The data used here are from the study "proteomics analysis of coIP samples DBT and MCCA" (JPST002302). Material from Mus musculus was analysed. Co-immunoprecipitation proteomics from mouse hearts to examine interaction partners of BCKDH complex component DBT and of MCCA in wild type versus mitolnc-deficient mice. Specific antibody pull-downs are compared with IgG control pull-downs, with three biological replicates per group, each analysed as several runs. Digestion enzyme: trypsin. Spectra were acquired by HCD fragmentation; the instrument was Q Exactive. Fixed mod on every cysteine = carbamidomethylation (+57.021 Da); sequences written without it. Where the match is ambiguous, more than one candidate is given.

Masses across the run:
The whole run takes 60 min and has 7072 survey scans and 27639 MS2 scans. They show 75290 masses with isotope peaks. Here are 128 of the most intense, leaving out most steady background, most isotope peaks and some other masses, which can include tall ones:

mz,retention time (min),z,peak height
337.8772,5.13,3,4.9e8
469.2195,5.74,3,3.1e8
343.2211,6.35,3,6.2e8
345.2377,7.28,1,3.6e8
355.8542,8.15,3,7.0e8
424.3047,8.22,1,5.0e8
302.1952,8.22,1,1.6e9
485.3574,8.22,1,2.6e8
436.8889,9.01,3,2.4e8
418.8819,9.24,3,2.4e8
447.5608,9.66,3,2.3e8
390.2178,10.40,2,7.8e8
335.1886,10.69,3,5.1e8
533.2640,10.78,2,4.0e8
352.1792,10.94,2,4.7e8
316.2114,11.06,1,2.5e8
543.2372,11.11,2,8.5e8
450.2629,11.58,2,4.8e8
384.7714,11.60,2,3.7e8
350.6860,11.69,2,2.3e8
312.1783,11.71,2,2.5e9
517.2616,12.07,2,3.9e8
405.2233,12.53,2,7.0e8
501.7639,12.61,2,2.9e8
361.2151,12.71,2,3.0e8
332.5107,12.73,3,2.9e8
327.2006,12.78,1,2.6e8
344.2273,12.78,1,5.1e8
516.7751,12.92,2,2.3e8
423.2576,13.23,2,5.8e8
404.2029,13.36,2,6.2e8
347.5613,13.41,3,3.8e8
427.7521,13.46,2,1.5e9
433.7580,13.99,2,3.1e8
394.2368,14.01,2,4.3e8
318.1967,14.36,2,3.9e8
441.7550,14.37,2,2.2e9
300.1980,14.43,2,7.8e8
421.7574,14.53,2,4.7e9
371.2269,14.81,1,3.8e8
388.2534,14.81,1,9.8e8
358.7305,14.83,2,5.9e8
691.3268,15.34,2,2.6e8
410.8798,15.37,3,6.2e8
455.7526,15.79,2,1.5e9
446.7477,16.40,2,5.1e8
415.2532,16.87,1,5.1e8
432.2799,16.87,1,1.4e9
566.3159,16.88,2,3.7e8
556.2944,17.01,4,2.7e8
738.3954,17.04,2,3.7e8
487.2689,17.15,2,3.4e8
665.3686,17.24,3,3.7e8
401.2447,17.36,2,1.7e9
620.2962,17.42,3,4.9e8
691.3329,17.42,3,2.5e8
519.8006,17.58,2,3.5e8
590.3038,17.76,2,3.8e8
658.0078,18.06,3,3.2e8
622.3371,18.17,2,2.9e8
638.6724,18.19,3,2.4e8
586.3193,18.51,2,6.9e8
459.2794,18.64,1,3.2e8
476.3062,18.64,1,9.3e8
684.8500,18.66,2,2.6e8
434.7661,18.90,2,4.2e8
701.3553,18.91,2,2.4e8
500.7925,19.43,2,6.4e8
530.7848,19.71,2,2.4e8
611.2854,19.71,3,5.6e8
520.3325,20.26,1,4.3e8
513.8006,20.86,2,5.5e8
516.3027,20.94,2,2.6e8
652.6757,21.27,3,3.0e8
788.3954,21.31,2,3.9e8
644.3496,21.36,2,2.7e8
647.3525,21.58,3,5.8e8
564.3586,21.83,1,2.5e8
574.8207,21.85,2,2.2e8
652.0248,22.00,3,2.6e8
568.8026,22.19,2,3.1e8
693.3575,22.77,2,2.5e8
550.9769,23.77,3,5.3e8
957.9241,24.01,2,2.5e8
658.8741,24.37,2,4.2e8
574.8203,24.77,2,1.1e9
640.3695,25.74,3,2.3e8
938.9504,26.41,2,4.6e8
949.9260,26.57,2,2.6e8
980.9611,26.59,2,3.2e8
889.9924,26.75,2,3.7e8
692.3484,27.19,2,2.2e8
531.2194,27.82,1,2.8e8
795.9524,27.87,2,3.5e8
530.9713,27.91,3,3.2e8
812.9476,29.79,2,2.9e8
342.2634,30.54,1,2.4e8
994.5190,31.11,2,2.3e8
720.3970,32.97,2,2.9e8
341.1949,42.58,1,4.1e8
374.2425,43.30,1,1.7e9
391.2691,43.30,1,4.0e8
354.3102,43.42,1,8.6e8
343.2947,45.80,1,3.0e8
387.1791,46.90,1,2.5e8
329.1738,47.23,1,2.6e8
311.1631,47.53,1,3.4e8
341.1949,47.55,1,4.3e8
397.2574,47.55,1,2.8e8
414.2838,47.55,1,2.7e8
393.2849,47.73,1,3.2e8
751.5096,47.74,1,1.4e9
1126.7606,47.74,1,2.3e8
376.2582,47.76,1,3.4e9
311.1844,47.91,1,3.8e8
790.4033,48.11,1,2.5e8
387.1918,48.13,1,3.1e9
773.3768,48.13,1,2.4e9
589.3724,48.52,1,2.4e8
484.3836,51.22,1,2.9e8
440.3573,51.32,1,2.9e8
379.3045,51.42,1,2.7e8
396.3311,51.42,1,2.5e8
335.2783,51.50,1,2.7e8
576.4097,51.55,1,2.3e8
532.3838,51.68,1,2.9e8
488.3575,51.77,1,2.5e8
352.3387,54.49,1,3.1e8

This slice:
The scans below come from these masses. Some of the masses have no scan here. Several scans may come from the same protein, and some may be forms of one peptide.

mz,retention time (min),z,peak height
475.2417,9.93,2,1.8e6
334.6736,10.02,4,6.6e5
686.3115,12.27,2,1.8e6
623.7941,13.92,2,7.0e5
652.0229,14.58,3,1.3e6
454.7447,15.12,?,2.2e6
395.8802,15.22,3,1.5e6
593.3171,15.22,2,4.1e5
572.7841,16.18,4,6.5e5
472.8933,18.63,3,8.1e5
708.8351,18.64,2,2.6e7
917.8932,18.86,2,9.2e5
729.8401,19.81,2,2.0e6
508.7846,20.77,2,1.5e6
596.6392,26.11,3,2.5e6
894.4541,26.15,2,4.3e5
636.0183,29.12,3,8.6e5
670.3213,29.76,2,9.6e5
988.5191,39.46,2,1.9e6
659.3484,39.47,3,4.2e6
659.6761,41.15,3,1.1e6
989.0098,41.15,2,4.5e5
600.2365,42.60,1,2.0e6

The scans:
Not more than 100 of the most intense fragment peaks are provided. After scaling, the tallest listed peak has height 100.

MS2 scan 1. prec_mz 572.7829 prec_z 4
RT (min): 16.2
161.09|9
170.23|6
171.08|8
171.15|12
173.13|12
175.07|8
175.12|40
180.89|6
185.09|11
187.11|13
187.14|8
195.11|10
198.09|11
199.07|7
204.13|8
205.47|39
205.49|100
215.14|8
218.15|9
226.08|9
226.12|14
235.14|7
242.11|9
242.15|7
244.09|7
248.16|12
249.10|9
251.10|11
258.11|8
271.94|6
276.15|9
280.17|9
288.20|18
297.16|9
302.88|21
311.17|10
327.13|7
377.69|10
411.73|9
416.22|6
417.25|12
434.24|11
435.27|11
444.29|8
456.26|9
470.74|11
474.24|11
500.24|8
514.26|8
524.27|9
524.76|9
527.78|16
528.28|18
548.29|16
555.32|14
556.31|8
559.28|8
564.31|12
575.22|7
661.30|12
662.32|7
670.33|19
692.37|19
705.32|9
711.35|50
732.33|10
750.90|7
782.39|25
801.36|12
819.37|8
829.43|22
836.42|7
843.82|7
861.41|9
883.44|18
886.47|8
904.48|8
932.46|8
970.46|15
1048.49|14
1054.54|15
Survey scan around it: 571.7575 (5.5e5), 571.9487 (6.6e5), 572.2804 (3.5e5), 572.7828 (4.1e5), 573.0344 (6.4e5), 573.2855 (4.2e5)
First choice: IREN(+0.98)M(+15.99)ASLQSSPQHQELFR 0.95
Protein: Very long-chain specific acyl-CoA dehydrogenase, mitochondrial (Acadvl, P50544)
Peak assignments:
m/z 175.12: y1+
m/z 435.27: y3+
m/z 470.74: y7-NH3++
m/z 514.26: b4+
m/z 527.78: y8++
m/z 528.28: y8++ isotope
m/z 564.31: y4+
m/z 661.30: b5+
m/z 670.33: y11-NH3++
m/z 692.37: y5+
m/z 732.33: b6+
m/z 801.36: b7-H2O+
m/z 819.37: b7+
m/z 829.43: y6+
m/z 932.46: b8+
m/z 1048.49: b18-H2O++
m/z 1054.54: y8+

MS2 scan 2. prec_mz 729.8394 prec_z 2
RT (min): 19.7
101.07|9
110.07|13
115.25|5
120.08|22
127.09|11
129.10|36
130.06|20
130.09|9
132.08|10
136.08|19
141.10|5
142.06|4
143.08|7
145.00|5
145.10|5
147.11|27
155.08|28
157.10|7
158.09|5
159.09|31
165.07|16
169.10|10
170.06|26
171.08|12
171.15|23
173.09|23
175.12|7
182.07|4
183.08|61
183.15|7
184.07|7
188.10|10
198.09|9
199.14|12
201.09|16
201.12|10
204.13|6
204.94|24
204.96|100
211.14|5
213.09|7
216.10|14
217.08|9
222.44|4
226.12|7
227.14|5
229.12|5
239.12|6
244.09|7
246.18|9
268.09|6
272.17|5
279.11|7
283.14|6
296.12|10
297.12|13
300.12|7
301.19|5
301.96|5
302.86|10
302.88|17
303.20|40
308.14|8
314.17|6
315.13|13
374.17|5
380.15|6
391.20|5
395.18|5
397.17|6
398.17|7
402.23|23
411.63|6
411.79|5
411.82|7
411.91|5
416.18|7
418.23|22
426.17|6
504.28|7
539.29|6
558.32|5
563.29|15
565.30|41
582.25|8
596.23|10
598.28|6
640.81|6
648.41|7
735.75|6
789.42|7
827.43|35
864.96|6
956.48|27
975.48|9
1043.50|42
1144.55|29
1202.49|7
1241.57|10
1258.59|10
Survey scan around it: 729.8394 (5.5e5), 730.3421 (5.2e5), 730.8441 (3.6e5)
First choice: (+42.01)-ASNTSEVYFDGVK 0.85
Protein: Very long-chain specific acyl-CoA dehydrogenase, mitochondrial (Acadvl, P50544)
Peak assignments:
m/z 120.08: imm. F
m/z 129.10: y1-H2O+
m/z 130.09: y1-NH3+
m/z 136.08: imm. Y
m/z 147.11: y1+
m/z 173.09: a2+
m/z 183.08: b2-H2O+
m/z 201.09: b2+
m/z 246.18: y2+
m/z 297.12: b3-H2O+
m/z 303.20: y3+
m/z 315.13: b3+
m/z 398.17: b4-H2O+
m/z 416.18: b4+
m/z 418.23: y4+
m/z 426.17: int YFD
m/z 565.30: y5+
m/z 827.43: y7+
m/z 956.48: y8+
m/z 1043.50: y9+
m/z 1144.55: y10+
m/z 1241.57: y11-NH3+
m/z 1258.59: y11+

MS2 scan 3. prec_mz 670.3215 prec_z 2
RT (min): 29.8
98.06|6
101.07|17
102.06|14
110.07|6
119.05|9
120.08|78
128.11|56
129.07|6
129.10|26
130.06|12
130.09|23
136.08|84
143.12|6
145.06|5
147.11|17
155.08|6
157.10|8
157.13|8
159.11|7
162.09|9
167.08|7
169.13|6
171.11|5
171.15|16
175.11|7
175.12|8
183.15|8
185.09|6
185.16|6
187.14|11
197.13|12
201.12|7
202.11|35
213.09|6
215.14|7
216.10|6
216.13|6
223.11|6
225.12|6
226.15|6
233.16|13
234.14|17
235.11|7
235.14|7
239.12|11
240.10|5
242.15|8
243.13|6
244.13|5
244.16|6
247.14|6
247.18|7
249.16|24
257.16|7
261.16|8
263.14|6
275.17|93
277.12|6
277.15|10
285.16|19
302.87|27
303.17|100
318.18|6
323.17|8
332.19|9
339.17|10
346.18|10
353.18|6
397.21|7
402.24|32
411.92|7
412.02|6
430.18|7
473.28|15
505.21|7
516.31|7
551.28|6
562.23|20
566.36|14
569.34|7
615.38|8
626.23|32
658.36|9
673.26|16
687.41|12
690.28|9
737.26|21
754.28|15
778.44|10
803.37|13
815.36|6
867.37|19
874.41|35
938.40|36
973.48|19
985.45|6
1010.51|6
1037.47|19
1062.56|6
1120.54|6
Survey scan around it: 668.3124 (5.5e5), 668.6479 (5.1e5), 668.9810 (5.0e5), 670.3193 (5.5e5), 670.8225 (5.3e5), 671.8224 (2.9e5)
First choice: (+42.01)-LFVALQGCM(+15.99)DK 0.85
Protein: Very long-chain specific acyl-CoA dehydrogenase, mitochondrial (Acadvl, P50544)
Peak assignments:
m/z 101.07: imm. Q
m/z 120.08: imm. F
m/z 128.11: a1+
m/z 129.10: y1-H2O+
m/z 130.09: y1-NH3+
m/z 147.11: y1+
m/z 244.13: y2-H2O+
m/z 275.17: a2+
m/z 285.16: b2-H2O+
m/z 303.17: b2+
m/z 318.18: int FVA
m/z 402.24: b3+
m/z 473.28: b4+
m/z 505.21: y4-CH4SO+
m/z 562.23: y5-CH4SO+
m/z 626.23: y5+
m/z 690.28: y6-CH4SO+
m/z 737.26: y6-NH3+
m/z 754.28: y6+
m/z 803.37: y7-CH4SO+
m/z 867.37: y7+
m/z 874.41: y8-CH4SO+
m/z 938.40: y8+
m/z 973.48: y9-CH4SO+
m/z 1037.47: y9+
m/z 1120.54: y10-CH4SO+

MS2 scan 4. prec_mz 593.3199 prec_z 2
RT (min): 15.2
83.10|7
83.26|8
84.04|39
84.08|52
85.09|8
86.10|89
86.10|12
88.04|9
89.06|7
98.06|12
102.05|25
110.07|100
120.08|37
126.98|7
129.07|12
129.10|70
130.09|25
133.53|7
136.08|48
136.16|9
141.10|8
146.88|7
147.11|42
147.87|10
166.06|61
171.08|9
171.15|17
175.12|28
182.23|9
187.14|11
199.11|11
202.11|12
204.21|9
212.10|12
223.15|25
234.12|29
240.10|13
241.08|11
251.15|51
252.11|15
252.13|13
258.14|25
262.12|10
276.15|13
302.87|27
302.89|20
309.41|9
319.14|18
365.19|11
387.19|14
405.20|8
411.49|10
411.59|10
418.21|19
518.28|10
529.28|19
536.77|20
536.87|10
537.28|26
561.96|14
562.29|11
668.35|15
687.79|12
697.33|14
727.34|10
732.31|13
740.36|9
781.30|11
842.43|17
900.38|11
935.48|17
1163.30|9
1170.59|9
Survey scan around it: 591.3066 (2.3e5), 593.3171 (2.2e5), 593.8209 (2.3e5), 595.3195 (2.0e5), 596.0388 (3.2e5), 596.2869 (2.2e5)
First choice: IHNFGVIQ(+0.98)EK 0.90
Protein: Very long-chain specific acyl-CoA dehydrogenase, mitochondrial (Acadvl, P50544)
Peak assignments:
m/z 84.04: imm. E-H2O
m/z 84.08: imm. K-NH3
m/z 86.10: imm. L/I
m/z 102.05: imm. E
m/z 110.07: imm. H
m/z 120.08: imm. F
m/z 129.10: y1-H2O+
m/z 130.09: y1-NH3+
m/z 147.11: y1+
m/z 223.15: a2+
m/z 251.15: b2+
m/z 258.14: y2-H2O+
m/z 276.15: y2+
m/z 319.14: int NFG
m/z 365.19: b3+
m/z 387.19: y3-H2O+
m/z 405.20: y3+
m/z 418.21: int NFGV
m/z 518.28: y4+
m/z 536.77: y9++
m/z 537.28: y9++ isotope
m/z 668.35: b6+
m/z 935.48: y8+

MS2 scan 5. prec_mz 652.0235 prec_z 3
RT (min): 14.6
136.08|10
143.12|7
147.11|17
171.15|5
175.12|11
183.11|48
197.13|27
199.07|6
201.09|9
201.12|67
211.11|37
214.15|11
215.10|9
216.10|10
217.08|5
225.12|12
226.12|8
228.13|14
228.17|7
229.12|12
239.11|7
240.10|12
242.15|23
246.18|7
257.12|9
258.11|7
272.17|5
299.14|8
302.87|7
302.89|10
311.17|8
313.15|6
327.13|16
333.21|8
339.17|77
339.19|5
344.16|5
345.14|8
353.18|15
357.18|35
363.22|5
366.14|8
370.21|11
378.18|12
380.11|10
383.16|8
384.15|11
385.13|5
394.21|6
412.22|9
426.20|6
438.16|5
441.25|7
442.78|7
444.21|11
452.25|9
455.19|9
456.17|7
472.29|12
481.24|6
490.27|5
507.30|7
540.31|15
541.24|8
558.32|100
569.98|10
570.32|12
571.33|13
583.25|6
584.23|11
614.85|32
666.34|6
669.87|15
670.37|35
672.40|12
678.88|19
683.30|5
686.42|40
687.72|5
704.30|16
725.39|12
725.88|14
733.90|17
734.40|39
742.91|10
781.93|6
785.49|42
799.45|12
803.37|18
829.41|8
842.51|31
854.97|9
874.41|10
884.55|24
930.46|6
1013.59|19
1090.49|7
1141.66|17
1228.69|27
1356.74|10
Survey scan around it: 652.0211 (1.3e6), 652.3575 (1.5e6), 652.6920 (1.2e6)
First choice: EVQLQQSGAEVVKPGASVK 0.75
Peak assignments:
m/z 147.11: y1+
m/z 201.09: int AE
m/z 201.12: a2+
m/z 211.11: b2-H2O+
m/z 214.15: int QL-CO
m/z 216.10: int QS
m/z 226.12: int PGA
m/z 228.13: int VQ
m/z 228.17: y2-H2O+
m/z 229.12: b2+
m/z 240.10: int GAE-H2O
m/z 242.15: int QL
m/z 246.18: y2+
m/z 257.12: int QQ
m/z 258.11: int GAE
m/z 313.15: int PGAS
m/z 333.21: y3+
m/z 339.17: b3-H2O+
m/z 344.16: int QQS
m/z 345.14: int SGAE
m/z 357.18: b3+
m/z 370.21: int QLQ
m/z 412.22: int PGASV
m/z 442.78: y9++
m/z 452.25: b4-H2O+
m/z 507.30: y10++
m/z 540.31: y6-H2O+
m/z 558.32: y6+
m/z 571.33: y12++
m/z 614.85: y13++
m/z 669.87: y14-H2O++
m/z 670.37: y14-NH3++
m/z 678.88: y14++
m/z 686.42: y7+
m/z 733.90: y15-H2O++
m/z 734.40: y15-NH3++
m/z 742.91: y15++
m/z 785.49: y8+
m/z 799.45: y16++
m/z 854.97: y17-NH3++
m/z 884.55: y9+
m/z 1013.59: y10+
m/z 1141.66: y12+
m/z 1228.69: y13+
m/z 1356.74: y14+

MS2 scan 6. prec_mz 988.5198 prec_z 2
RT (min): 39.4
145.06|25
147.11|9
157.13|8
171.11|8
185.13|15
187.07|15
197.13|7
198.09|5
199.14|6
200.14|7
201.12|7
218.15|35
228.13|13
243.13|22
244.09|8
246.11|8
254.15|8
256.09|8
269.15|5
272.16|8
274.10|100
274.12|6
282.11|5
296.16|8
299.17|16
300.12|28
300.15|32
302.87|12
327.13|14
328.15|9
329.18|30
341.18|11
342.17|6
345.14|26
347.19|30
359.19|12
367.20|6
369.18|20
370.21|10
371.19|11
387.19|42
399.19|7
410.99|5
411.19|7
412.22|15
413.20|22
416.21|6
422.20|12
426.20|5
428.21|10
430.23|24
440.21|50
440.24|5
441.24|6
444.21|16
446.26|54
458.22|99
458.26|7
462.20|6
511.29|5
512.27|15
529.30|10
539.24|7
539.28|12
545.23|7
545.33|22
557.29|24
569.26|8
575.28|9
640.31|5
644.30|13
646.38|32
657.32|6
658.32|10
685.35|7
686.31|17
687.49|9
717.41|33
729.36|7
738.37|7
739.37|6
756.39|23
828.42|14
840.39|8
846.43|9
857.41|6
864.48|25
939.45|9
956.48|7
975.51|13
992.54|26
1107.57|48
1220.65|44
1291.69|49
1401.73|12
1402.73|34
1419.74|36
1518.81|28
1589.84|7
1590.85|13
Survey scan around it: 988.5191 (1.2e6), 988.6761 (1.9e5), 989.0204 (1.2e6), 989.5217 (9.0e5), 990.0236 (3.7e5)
First choice: SGELAVQALDQFATVVEAK 0.99
Protein: Very long-chain specific acyl-CoA dehydrogenase, mitochondrial (Acadvl, P50544)
Peak assignments:
m/z 145.06: b2+
m/z 147.11: y1+
m/z 157.13: int LA-CO
m/z 171.11: int AV
m/z 185.13: int LA
m/z 187.07: int GE
m/z 199.14: int VV
m/z 200.14: y2-H2O+
m/z 201.12: y2-NH3+
m/z 218.15: y2+
m/z 228.13: int VQ
m/z 243.13: int EL
m/z 244.09: int DQ
m/z 246.11: a3+
m/z 254.15: int ATV-H2O
m/z 256.09: b3-H2O+
m/z 272.16: int ATV
m/z 274.10: b3+
m/z 299.17: int AVQ
m/z 300.15: int GEL
m/z 329.18: y3-H2O+
m/z 347.19: y3+
m/z 359.19: a4+
m/z 369.18: b4-H2O+
m/z 370.21: int AVQA
m/z 371.19: int GELA
m/z 387.19: b4+
m/z 428.21: int QALD
m/z 430.23: a5+
m/z 440.21: b5-H2O+
m/z 446.26: y4+
m/z 458.22: b5+
m/z 462.20: int DQFA
m/z 529.30: a6+
m/z 539.28: b6-H2O+
m/z 545.33: y5+
m/z 557.29: b6+
m/z 646.38: y6+
m/z 685.35: b7+
m/z 717.41: y7+
m/z 738.37: b8-H2O+
m/z 756.39: b8+
m/z 864.48: y8+
m/z 975.51: y9-NH3+
m/z 992.54: y9+
m/z 1107.57: y10+
m/z 1220.65: y11+
m/z 1291.69: y12+
m/z 1401.73: y13-H2O+
m/z 1402.73: y13-NH3+
m/z 1419.74: y13+
m/z 1518.81: y14+
m/z 1589.84: y15+
m/z 1590.85: y15+ isotope

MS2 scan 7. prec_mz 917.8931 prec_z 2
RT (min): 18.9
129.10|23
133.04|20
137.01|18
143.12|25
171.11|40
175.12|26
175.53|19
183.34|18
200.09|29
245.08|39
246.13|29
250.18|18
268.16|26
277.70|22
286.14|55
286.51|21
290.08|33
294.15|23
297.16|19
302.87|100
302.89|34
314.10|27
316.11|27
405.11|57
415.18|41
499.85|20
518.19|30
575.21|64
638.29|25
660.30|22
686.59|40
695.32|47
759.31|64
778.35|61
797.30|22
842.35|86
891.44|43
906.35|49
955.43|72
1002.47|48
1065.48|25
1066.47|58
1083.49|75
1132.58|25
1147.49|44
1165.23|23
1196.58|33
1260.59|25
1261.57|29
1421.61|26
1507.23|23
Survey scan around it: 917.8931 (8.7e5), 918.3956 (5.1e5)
First choice: VADECIQIM(+15.99)GGM(+31.99)GFMK 0.20 / VADECIQIM(+15.99)GGMGFM(+31.99)K 0.20
Protein: Very long-chain specific acyl-CoA dehydrogenase, mitochondrial (Acadvl, P50544), if the peptide is right
Peak assignments (first sequence):
m/z 129.10: y1-H2O+
m/z 133.04: imm. C(cam)
m/z 143.12: a2+
m/z 171.11: b2+
m/z 286.14: b3+
m/z 316.11: int ADE
m/z 405.11: int DEC
m/z 415.18: b4+
m/z 518.19: int DECI
m/z 575.21: b5+
m/z 759.31: y7+
m/z 842.35: y8-CH4SO+
m/z 906.35: y8+
m/z 955.43: y9-CH4SO+
m/z 1083.49: y10-CH4SO+
m/z 1147.49: y10+
m/z 1196.58: y11-CH4SO+

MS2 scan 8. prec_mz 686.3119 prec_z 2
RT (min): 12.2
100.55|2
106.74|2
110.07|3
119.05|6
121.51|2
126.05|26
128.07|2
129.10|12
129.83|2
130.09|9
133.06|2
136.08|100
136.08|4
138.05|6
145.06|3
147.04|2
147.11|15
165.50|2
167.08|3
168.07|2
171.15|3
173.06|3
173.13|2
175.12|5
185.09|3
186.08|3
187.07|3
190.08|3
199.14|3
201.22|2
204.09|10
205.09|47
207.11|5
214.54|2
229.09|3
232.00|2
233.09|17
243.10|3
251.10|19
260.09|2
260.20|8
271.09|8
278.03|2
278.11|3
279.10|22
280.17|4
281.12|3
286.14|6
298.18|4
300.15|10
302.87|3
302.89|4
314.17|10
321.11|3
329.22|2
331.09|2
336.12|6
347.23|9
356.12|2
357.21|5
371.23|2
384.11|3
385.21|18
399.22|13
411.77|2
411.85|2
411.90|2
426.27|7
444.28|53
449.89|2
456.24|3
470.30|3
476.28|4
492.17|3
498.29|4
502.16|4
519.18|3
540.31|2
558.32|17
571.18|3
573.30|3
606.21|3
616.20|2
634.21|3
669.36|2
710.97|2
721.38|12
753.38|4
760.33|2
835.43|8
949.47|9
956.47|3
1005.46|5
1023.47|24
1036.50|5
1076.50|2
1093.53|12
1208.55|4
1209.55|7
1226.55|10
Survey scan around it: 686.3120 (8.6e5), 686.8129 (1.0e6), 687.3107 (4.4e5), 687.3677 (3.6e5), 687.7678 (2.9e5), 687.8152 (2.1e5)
First choice: YDGSNNYNPSLK 0.99
Protein: Igh protein (Igh, Q99M22)
Peak assignments:
m/z 129.10: y1-H2O+
m/z 130.09: y1-NH3+
m/z 136.08: imm. Y
m/z 145.06: int GS
m/z 147.11: y1+
m/z 167.08: int PS-H2O
m/z 173.06: int DG
m/z 185.09: int PS
m/z 229.09: int NN
m/z 251.10: a2+
m/z 260.09: int DGS
m/z 260.20: y2+
m/z 278.11: int NY
m/z 279.10: b2+
m/z 280.17: int PSL-H2O
m/z 298.18: int PSL
m/z 329.22: y3-H2O+
m/z 336.12: b3+
m/z 347.23: y3+
m/z 426.27: y4-H2O+
m/z 444.28: y4+
m/z 519.18: b5-H2O+
m/z 540.31: y5-H2O+
m/z 558.32: y5+
m/z 634.21: b6-NH3+
m/z 721.38: y6+
m/z 835.43: y7+
m/z 949.47: y8+
m/z 1036.50: y9+
m/z 1076.50: y10-NH3+
m/z 1093.53: y10+
m/z 1208.55: y11+

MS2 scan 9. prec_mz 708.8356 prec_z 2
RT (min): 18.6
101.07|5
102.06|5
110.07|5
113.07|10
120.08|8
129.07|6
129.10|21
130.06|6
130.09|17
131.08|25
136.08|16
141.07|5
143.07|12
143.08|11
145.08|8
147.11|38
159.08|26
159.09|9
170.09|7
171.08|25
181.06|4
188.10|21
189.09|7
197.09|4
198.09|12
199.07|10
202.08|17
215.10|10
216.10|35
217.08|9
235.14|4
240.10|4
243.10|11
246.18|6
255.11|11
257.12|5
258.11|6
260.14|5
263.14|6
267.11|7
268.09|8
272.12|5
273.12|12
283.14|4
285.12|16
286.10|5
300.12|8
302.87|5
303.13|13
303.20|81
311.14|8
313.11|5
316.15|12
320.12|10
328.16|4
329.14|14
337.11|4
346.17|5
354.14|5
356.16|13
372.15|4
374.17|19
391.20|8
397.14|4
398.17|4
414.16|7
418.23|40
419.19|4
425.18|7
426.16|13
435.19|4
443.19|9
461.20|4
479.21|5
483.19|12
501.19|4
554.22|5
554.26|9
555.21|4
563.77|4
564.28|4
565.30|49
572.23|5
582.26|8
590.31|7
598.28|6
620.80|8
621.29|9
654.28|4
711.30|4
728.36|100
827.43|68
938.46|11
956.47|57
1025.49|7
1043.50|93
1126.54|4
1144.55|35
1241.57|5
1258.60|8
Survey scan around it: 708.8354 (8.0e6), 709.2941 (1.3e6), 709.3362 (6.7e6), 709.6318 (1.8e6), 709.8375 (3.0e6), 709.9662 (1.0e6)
Relative to scan 2, this peptide measures about 42.01 Da lighter. Recurring here: that scan's y3+, y4+, y5+, y7+, y8+, y9+, y10+ and y11+. Moved by the same mass: that scan's b2+ to 159.08, b3+ to 273.12, b4+ to 374.17.
First choice: ASNTSEVYFDGVK 0.99
Protein: Very long-chain specific acyl-CoA dehydrogenase, mitochondrial (Acadvl, P50544)
Peak assignments:
m/z 102.06: imm. E
m/z 120.08: imm. F
m/z 129.10: y1-H2O+
m/z 130.09: y1-NH3+
m/z 131.08: a2+
m/z 136.08: imm. Y
m/z 141.07: b2-H2O+
m/z 147.11: y1+
m/z 159.08: b2+
m/z 171.08: int TS-H2O
m/z 188.10: int NT-CO
m/z 189.09: int TS
m/z 198.09: int NT-H2O
m/z 199.07: int SE-H2O
m/z 202.08: int SN
m/z 216.10: int NT
m/z 217.08: int SE
m/z 235.14: int VY-CO
m/z 246.18: y2+
m/z 255.11: b3-H2O+
m/z 263.14: int VY
m/z 272.12: int DGV
m/z 273.12: b3+
m/z 283.14: int YF-CO
m/z 285.12: int SNT-H2O
m/z 303.13: int SNT
m/z 303.20: y3+
m/z 311.14: int YF
m/z 316.15: int SEV
m/z 320.12: int FDG
m/z 346.17: a4+
m/z 356.16: b4-H2O+
m/z 374.17: b4+
m/z 418.23: y4+
m/z 419.19: int FDGV
m/z 426.16: int YFD
m/z 443.19: b5-H2O+
m/z 461.20: b5+
m/z 479.21: int SEVY
m/z 483.19: int YFDG
m/z 563.77: y10-H2O++
m/z 564.28: y10-H2O++ isotope
m/z 565.30: y5+
m/z 572.23: b6-H2O+
m/z 620.80: y11-H2O++
m/z 621.29: y11-NH3++
m/z 728.36: y6+
m/z 827.43: y7+
m/z 938.46: y8-H2O+
m/z 956.47: y8+
m/z 1025.49: y9-H2O+
m/z 1043.50: y9+
m/z 1126.54: y10-H2O+
m/z 1144.55: y10+
m/z 1241.57: y11-NH3+
m/z 1258.60: y11+

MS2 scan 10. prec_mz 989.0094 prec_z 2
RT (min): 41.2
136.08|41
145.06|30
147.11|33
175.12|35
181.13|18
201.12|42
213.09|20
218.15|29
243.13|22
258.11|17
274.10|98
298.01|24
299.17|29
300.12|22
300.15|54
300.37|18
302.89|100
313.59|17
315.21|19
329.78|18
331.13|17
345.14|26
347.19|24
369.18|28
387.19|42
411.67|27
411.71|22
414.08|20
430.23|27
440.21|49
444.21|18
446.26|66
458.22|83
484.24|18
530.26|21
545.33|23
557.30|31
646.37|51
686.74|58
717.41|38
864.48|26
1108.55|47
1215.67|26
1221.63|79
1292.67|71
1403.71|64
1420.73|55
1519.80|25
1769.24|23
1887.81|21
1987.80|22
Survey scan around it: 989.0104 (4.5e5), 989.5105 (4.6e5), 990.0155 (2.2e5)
Against scan 6, the neutral mass is about 0.98 Da heavier. The peaks in common include that scan's y1+, y2+, y3+, y4+, y5+, y6+, y7+ and y8+. Shifted by that mass: that scan's y10+ to 1108.55, y11+ to 1221.63, y12+ to 1292.67, y13+ to 1420.73, y14+ to 1519.80.
First choice: SGELAVQALDQ(+0.98)FATVVEAK 0.95
Protein: Very long-chain specific acyl-CoA dehydrogenase, mitochondrial (Acadvl, P50544)
Peak assignments:
m/z 145.06: b2+
m/z 147.11: y1+
m/z 201.12: y2-NH3+
m/z 218.15: y2+
m/z 243.13: int EL
m/z 274.10: b3+
m/z 299.17: int AVQ
m/z 300.15: int GEL
m/z 347.19: y3+
m/z 369.18: b4-H2O+
m/z 387.19: b4+
m/z 430.23: a5+
m/z 440.21: b5-H2O+
m/z 446.26: y4+
m/z 458.22: b5+
m/z 545.33: y5+
m/z 557.30: b6+
m/z 646.37: y6+
m/z 717.41: y7+
m/z 864.48: y8+
m/z 1108.55: y10+
m/z 1221.63: y11+
m/z 1292.67: y12+
m/z 1403.71: y13-NH3+
m/z 1420.73: y13+
m/z 1519.80: y14+

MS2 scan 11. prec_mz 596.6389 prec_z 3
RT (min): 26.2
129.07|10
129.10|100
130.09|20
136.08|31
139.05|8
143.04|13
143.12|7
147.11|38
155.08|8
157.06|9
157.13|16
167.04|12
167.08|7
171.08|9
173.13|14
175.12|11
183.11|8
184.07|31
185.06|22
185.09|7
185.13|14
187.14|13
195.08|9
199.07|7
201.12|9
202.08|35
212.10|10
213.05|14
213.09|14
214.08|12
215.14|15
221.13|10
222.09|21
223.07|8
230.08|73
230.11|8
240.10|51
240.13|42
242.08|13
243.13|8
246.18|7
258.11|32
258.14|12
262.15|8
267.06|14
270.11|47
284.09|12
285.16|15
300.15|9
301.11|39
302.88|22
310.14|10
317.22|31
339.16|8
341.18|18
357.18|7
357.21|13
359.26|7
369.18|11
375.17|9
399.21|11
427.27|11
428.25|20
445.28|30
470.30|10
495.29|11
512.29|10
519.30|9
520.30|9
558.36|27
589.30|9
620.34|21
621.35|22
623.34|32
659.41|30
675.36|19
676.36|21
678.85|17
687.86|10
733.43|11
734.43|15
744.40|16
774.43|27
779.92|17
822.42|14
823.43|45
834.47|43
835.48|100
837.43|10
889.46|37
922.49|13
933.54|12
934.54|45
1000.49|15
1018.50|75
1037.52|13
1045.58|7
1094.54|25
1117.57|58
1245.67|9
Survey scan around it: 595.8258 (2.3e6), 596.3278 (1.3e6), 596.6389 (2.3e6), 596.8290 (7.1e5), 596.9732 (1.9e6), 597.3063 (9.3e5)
First choice: NDALEKVEDDTLQGLK 0.99
Protein: Very long-chain specific acyl-CoA dehydrogenase, mitochondrial (Acadvl, P50544)
Peak assignments:
m/z 129.10: y1-H2O+
m/z 130.09: y1-NH3+
m/z 147.11: y1+
m/z 202.08: a2+
m/z 213.05: b2-NH3+
m/z 230.08: b2+
m/z 284.09: b3-NH3+
m/z 300.15: int DAL
m/z 301.11: b3+
m/z 317.22: y3+
m/z 357.21: int EKV
m/z 427.27: y4-H2O+
m/z 428.25: y4-NH3+
m/z 445.28: y4+
m/z 470.30: int LEKV
m/z 558.36: y5+
m/z 623.34: y11++
m/z 659.41: y6+
m/z 678.85: y12-H2O++
m/z 687.86: y12++
m/z 744.40: y13++
m/z 774.43: y7+
m/z 779.92: y14++
m/z 837.43: y15++
m/z 889.46: y8+
m/z 1000.49: y9-H2O+
m/z 1018.50: y9+
m/z 1117.57: y10+
m/z 1245.67: y11+

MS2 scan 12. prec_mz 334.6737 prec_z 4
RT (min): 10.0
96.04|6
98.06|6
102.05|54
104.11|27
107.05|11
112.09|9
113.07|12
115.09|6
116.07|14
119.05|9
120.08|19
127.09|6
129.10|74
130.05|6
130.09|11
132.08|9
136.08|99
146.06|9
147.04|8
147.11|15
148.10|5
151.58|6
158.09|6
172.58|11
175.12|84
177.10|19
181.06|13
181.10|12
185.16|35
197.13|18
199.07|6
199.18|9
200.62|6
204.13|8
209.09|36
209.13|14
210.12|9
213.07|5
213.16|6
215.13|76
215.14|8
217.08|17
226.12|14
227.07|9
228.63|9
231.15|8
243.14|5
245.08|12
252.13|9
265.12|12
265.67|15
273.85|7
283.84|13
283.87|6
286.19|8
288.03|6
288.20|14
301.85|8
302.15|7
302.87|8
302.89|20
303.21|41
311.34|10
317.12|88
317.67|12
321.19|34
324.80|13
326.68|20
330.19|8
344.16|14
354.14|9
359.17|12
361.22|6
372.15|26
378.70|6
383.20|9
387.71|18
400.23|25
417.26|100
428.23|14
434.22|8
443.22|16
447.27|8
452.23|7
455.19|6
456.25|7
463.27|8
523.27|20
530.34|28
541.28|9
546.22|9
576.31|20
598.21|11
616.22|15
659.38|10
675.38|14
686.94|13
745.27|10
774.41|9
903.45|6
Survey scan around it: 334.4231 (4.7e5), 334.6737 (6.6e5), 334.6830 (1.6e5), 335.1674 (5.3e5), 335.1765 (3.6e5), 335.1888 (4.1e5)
First choice: WVFEEDIGGRK 0.98
Protein: Glycerol-3-phosphate dehydrogenase [NAD(+)], cytoplasmic (Gpd1, P13707)
Peak assignments:
m/z 102.05: imm. E
m/z 112.09: imm. R-NH3
m/z 120.08: imm. F
m/z 129.10: y1-H2O+
m/z 130.09: y1-NH3+
m/z 147.11: y1+
m/z 200.62: y4-NH3++
m/z 209.13: y4++
m/z 265.67: y5++
m/z 286.19: y2-NH3+
m/z 303.21: y2+
m/z 378.70: y7-H2O++
m/z 387.71: y7++
m/z 400.23: y4-NH3+
m/z 417.26: y4+
m/z 443.22: y8-H2O++
m/z 452.23: y8++
m/z 530.34: y5+
m/z 774.41: y7+
m/z 903.45: y8+

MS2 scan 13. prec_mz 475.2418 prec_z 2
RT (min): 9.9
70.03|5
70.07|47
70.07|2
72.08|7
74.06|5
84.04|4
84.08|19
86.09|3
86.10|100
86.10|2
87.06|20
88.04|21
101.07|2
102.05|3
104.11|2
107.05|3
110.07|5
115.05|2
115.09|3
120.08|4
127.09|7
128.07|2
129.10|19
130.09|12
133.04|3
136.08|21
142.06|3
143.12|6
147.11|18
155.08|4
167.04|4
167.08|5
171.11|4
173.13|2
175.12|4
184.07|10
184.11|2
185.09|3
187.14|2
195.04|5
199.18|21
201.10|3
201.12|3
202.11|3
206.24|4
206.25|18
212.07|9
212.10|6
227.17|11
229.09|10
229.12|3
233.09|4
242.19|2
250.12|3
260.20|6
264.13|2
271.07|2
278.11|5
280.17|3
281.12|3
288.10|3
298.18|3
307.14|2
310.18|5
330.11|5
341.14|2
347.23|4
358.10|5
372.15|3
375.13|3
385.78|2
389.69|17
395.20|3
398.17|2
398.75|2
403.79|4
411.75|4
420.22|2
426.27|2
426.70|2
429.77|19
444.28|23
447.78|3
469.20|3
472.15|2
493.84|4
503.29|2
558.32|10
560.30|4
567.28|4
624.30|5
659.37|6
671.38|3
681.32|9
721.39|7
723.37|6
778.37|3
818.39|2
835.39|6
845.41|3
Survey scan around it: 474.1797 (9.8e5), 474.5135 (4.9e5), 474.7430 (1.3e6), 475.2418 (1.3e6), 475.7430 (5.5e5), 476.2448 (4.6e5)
Against scan 8, the neutral mass is about 422.14 Da lighter. Recurring here: scan 8's y1+, y2+, y3+, y4+, y5+ and y6+.
First choice: NNYNPSLK 0.99
Protein: Igh protein (Igh, Q99M22)
Peak assignments:
m/z 70.07: imm. P
m/z 84.08: imm. K-NH3
m/z 86.10: imm. L/I
m/z 87.06: a1+
m/z 129.10: y1-H2O+
m/z 130.09: y1-NH3+
m/z 136.08: imm. Y
m/z 147.11: y1+
m/z 167.08: int PS-H2O
m/z 173.13: int SL-CO
m/z 184.11: int NP-CO
m/z 185.09: int PS
m/z 201.10: a2+
m/z 201.12: int SL
m/z 212.07: b2-NH3+
m/z 212.10: int NP
m/z 229.09: b2+
m/z 242.19: y2-H2O+
m/z 250.12: int NY-CO
m/z 260.20: y2+
m/z 278.11: int NY
m/z 280.17: int PSL-H2O
m/z 298.18: int PSL
m/z 347.23: y3+
m/z 375.13: b3-NH3+
m/z 426.27: y4-H2O+
m/z 444.28: y4+
m/z 558.32: y5+
m/z 721.39: y6+

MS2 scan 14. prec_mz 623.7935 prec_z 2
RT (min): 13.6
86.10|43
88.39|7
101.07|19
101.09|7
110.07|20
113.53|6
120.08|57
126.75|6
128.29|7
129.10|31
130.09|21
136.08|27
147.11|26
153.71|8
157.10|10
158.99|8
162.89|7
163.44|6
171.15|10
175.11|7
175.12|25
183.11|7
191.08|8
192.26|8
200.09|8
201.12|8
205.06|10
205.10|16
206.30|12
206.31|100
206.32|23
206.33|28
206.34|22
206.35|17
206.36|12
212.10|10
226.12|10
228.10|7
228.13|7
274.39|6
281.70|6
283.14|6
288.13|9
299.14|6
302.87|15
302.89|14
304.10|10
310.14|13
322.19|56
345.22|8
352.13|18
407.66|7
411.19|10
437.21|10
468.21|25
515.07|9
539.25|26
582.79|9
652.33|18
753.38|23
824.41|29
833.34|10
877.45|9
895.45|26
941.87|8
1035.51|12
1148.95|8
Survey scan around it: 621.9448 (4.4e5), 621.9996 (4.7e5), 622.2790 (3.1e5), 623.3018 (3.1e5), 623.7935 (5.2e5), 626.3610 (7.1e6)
First choice: FGM(+15.99)AATLAGTM(+31.99)K 0.90
Protein: Very long-chain specific acyl-CoA dehydrogenase, mitochondrial (Acadvl, P50544)
Peak assignments:
m/z 86.10: imm. L/I
m/z 120.08: imm. F
m/z 129.10: y1-H2O+
m/z 130.09: y1-NH3+
m/z 147.11: y1+
m/z 205.10: b2+
m/z 288.13: b3-CH4SO+
m/z 310.14: y2+
m/z 352.13: b3+
m/z 411.19: y3+
m/z 468.21: y4+
m/z 539.25: y5+
m/z 652.33: y6+
m/z 753.38: y7+
m/z 824.41: y8+
m/z 877.45: y9-H2O+
m/z 895.45: y9+
m/z 1035.51: y11-CH4SO+

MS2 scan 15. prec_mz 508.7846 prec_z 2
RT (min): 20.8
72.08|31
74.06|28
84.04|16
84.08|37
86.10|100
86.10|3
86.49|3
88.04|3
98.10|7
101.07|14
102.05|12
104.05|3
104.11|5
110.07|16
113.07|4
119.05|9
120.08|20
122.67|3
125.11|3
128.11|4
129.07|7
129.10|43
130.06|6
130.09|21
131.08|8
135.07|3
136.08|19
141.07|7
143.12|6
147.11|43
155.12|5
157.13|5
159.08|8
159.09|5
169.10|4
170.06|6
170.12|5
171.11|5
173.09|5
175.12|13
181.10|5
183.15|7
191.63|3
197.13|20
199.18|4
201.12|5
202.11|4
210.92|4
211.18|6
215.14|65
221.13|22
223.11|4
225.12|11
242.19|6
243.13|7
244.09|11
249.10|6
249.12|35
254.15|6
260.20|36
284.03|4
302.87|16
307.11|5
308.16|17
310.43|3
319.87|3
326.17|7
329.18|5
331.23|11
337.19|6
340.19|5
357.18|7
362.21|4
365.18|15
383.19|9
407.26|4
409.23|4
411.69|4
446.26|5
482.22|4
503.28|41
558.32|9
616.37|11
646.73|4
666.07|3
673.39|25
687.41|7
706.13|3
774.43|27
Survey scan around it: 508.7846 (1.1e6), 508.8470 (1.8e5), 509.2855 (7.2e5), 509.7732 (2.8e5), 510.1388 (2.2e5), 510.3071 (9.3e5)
First choice: ELTGLGN(+0.98)ALK 0.99
Protein: Very long-chain specific acyl-CoA dehydrogenase, mitochondrial (Acadvl, P50544)
Peak assignments:
m/z 74.06: imm. T
m/z 84.04: imm. E-H2O
m/z 84.08: imm. K-NH3
m/z 86.10: imm. L/I
m/z 102.05: a1+
m/z 129.10: y1-H2O+
m/z 130.09: y1-NH3+
m/z 131.08: int TG-CO
m/z 141.07: int TG-H2O
m/z 143.12: int GL-CO
m/z 147.11: y1+
m/z 159.08: int TG
m/z 171.11: int GL
m/z 215.14: a2+
m/z 225.12: b2-H2O+
m/z 242.19: y2-H2O+
m/z 243.13: b2+
m/z 244.09: int GN(+0.98)A
m/z 260.20: y2+
m/z 326.17: b3-H2O+
m/z 329.18: int TGLG
m/z 331.23: y3+
m/z 357.18: int LGN(+0.98)A
m/z 383.19: b4-H2O+
m/z 446.26: y4+
m/z 503.28: y5+
m/z 616.37: y6+
m/z 673.39: y7+
m/z 774.43: y8+

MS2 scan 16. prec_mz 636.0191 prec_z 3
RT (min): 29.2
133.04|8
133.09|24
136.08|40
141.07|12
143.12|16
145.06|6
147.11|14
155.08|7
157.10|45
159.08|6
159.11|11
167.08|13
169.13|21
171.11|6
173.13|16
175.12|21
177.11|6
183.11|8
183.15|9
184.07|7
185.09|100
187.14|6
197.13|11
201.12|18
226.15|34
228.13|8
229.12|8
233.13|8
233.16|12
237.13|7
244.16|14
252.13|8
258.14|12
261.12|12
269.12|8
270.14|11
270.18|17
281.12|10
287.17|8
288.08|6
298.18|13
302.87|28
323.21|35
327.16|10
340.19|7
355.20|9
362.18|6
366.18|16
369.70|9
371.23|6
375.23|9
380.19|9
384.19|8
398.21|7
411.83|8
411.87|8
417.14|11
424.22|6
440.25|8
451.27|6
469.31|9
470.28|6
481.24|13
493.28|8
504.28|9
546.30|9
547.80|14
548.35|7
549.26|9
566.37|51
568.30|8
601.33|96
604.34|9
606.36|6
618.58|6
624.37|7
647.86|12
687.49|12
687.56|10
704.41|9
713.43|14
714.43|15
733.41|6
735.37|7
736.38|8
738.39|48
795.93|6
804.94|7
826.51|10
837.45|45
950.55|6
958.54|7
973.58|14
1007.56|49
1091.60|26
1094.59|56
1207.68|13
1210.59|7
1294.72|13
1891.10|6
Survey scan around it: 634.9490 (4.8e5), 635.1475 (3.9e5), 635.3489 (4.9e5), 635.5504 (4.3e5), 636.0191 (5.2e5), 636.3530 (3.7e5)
First choice: (+26.02)-TGIGSGLSLSGIVHPELSR 0.85
Protein: Very long-chain specific acyl-CoA dehydrogenase, mitochondrial (Acadvl, P50544)
Peak assignments:
m/z 143.12: int GI-CO
m/z 145.06: int GS
m/z 157.10: a2+
m/z 167.08: b2-H2O+
m/z 171.11: int GI
m/z 173.13: int LS-CO
m/z 175.12: y1+
m/z 183.11: int LS-H2O
m/z 185.09: b2+
m/z 201.12: int LS
m/z 228.13: int GIG
m/z 237.13: int VH
m/z 258.14: int IGS
m/z 270.18: a3+
m/z 298.18: b3+
m/z 340.19: int PEL
m/z 355.20: b4+
m/z 369.70: y6++
m/z 371.23: int GLSL
m/z 375.23: y3+
m/z 424.22: b5-H2O+
m/z 481.24: b6-H2O+
m/z 547.80: y10++
m/z 601.33: y5+
m/z 604.34: y11++
m/z 647.86: y12++
m/z 704.41: y13++
m/z 738.39: y6+
m/z 795.93: y16-H2O++
m/z 804.94: y16++
m/z 837.45: y7+
m/z 1007.56: y9+
m/z 1094.59: y10+
m/z 1207.68: y11+

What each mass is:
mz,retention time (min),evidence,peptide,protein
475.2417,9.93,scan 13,NNYNPSLK,Igh
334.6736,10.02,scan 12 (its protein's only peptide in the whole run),WVFEEDIGGRK,Gpd1 (rests on one peptide)
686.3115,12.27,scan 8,YDGSNNYNPSLK,Igh
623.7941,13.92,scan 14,FGM(+15.99)AATLAGTM(+31.99)K,Acadvl
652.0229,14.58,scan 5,EVQLQQSGAEVVKPGASVK (uncertain),-
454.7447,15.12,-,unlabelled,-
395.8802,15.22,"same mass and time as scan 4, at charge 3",IHNFGVIQ(+0.98)EK,Acadvl
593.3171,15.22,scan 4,IHNFGVIQ(+0.98)EK,Acadvl
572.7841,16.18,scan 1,IREN(+0.98)M(+15.99)ASLQSSPQHQELFR,Acadvl
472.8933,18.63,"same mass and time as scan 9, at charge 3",ASNTSEVYFDGVK,Acadvl
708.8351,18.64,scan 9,ASNTSEVYFDGVK,Acadvl
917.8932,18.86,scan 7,VADECIQIM(+15.99)GGM(+31.99)GFMK (only a guess),"Acadvl, if the peptide is right"
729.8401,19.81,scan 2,(+42.01)-ASNTSEVYFDGVK,Acadvl
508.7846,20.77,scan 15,ELTGLGN(+0.98)ALK,Acadvl
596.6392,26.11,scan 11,NDALEKVEDDTLQGLK,Acadvl
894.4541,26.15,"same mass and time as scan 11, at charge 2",NDALEKVEDDTLQGLK,Acadvl
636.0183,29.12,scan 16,(+26.02)-TGIGSGLSLSGIVHPELSR,Acadvl
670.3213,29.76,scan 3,(+42.01)-LFVALQGCM(+15.99)DK,Acadvl
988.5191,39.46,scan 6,SGELAVQALDQFATVVEAK,Acadvl
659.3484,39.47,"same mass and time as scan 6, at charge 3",SGELAVQALDQFATVVEAK,Acadvl
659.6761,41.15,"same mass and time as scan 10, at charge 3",SGELAVQALDQ(+0.98)FATVVEAK,Acadvl
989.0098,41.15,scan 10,SGELAVQALDQ(+0.98)FATVVEAK,Acadvl
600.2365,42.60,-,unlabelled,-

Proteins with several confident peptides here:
- Scans 1, 2, 3, 4, 6, 9, 10, 11, 14, 15 and 16: 9 peptides of Very long-chain specific acyl-CoA dehydrogenase, mitochondrial (Acadvl, P50544). These scans cover residues 123-138, 305-317, 343-354, 374-383, 471-481, 484-493, 514-551 and 615-633 of its 656 residues. Scan 7 may belong here too.
- Scans 8 and 13: 2 peptides of Igh protein (Igh, Q99M22). These scans cover residues 72-83 of its 479 residues.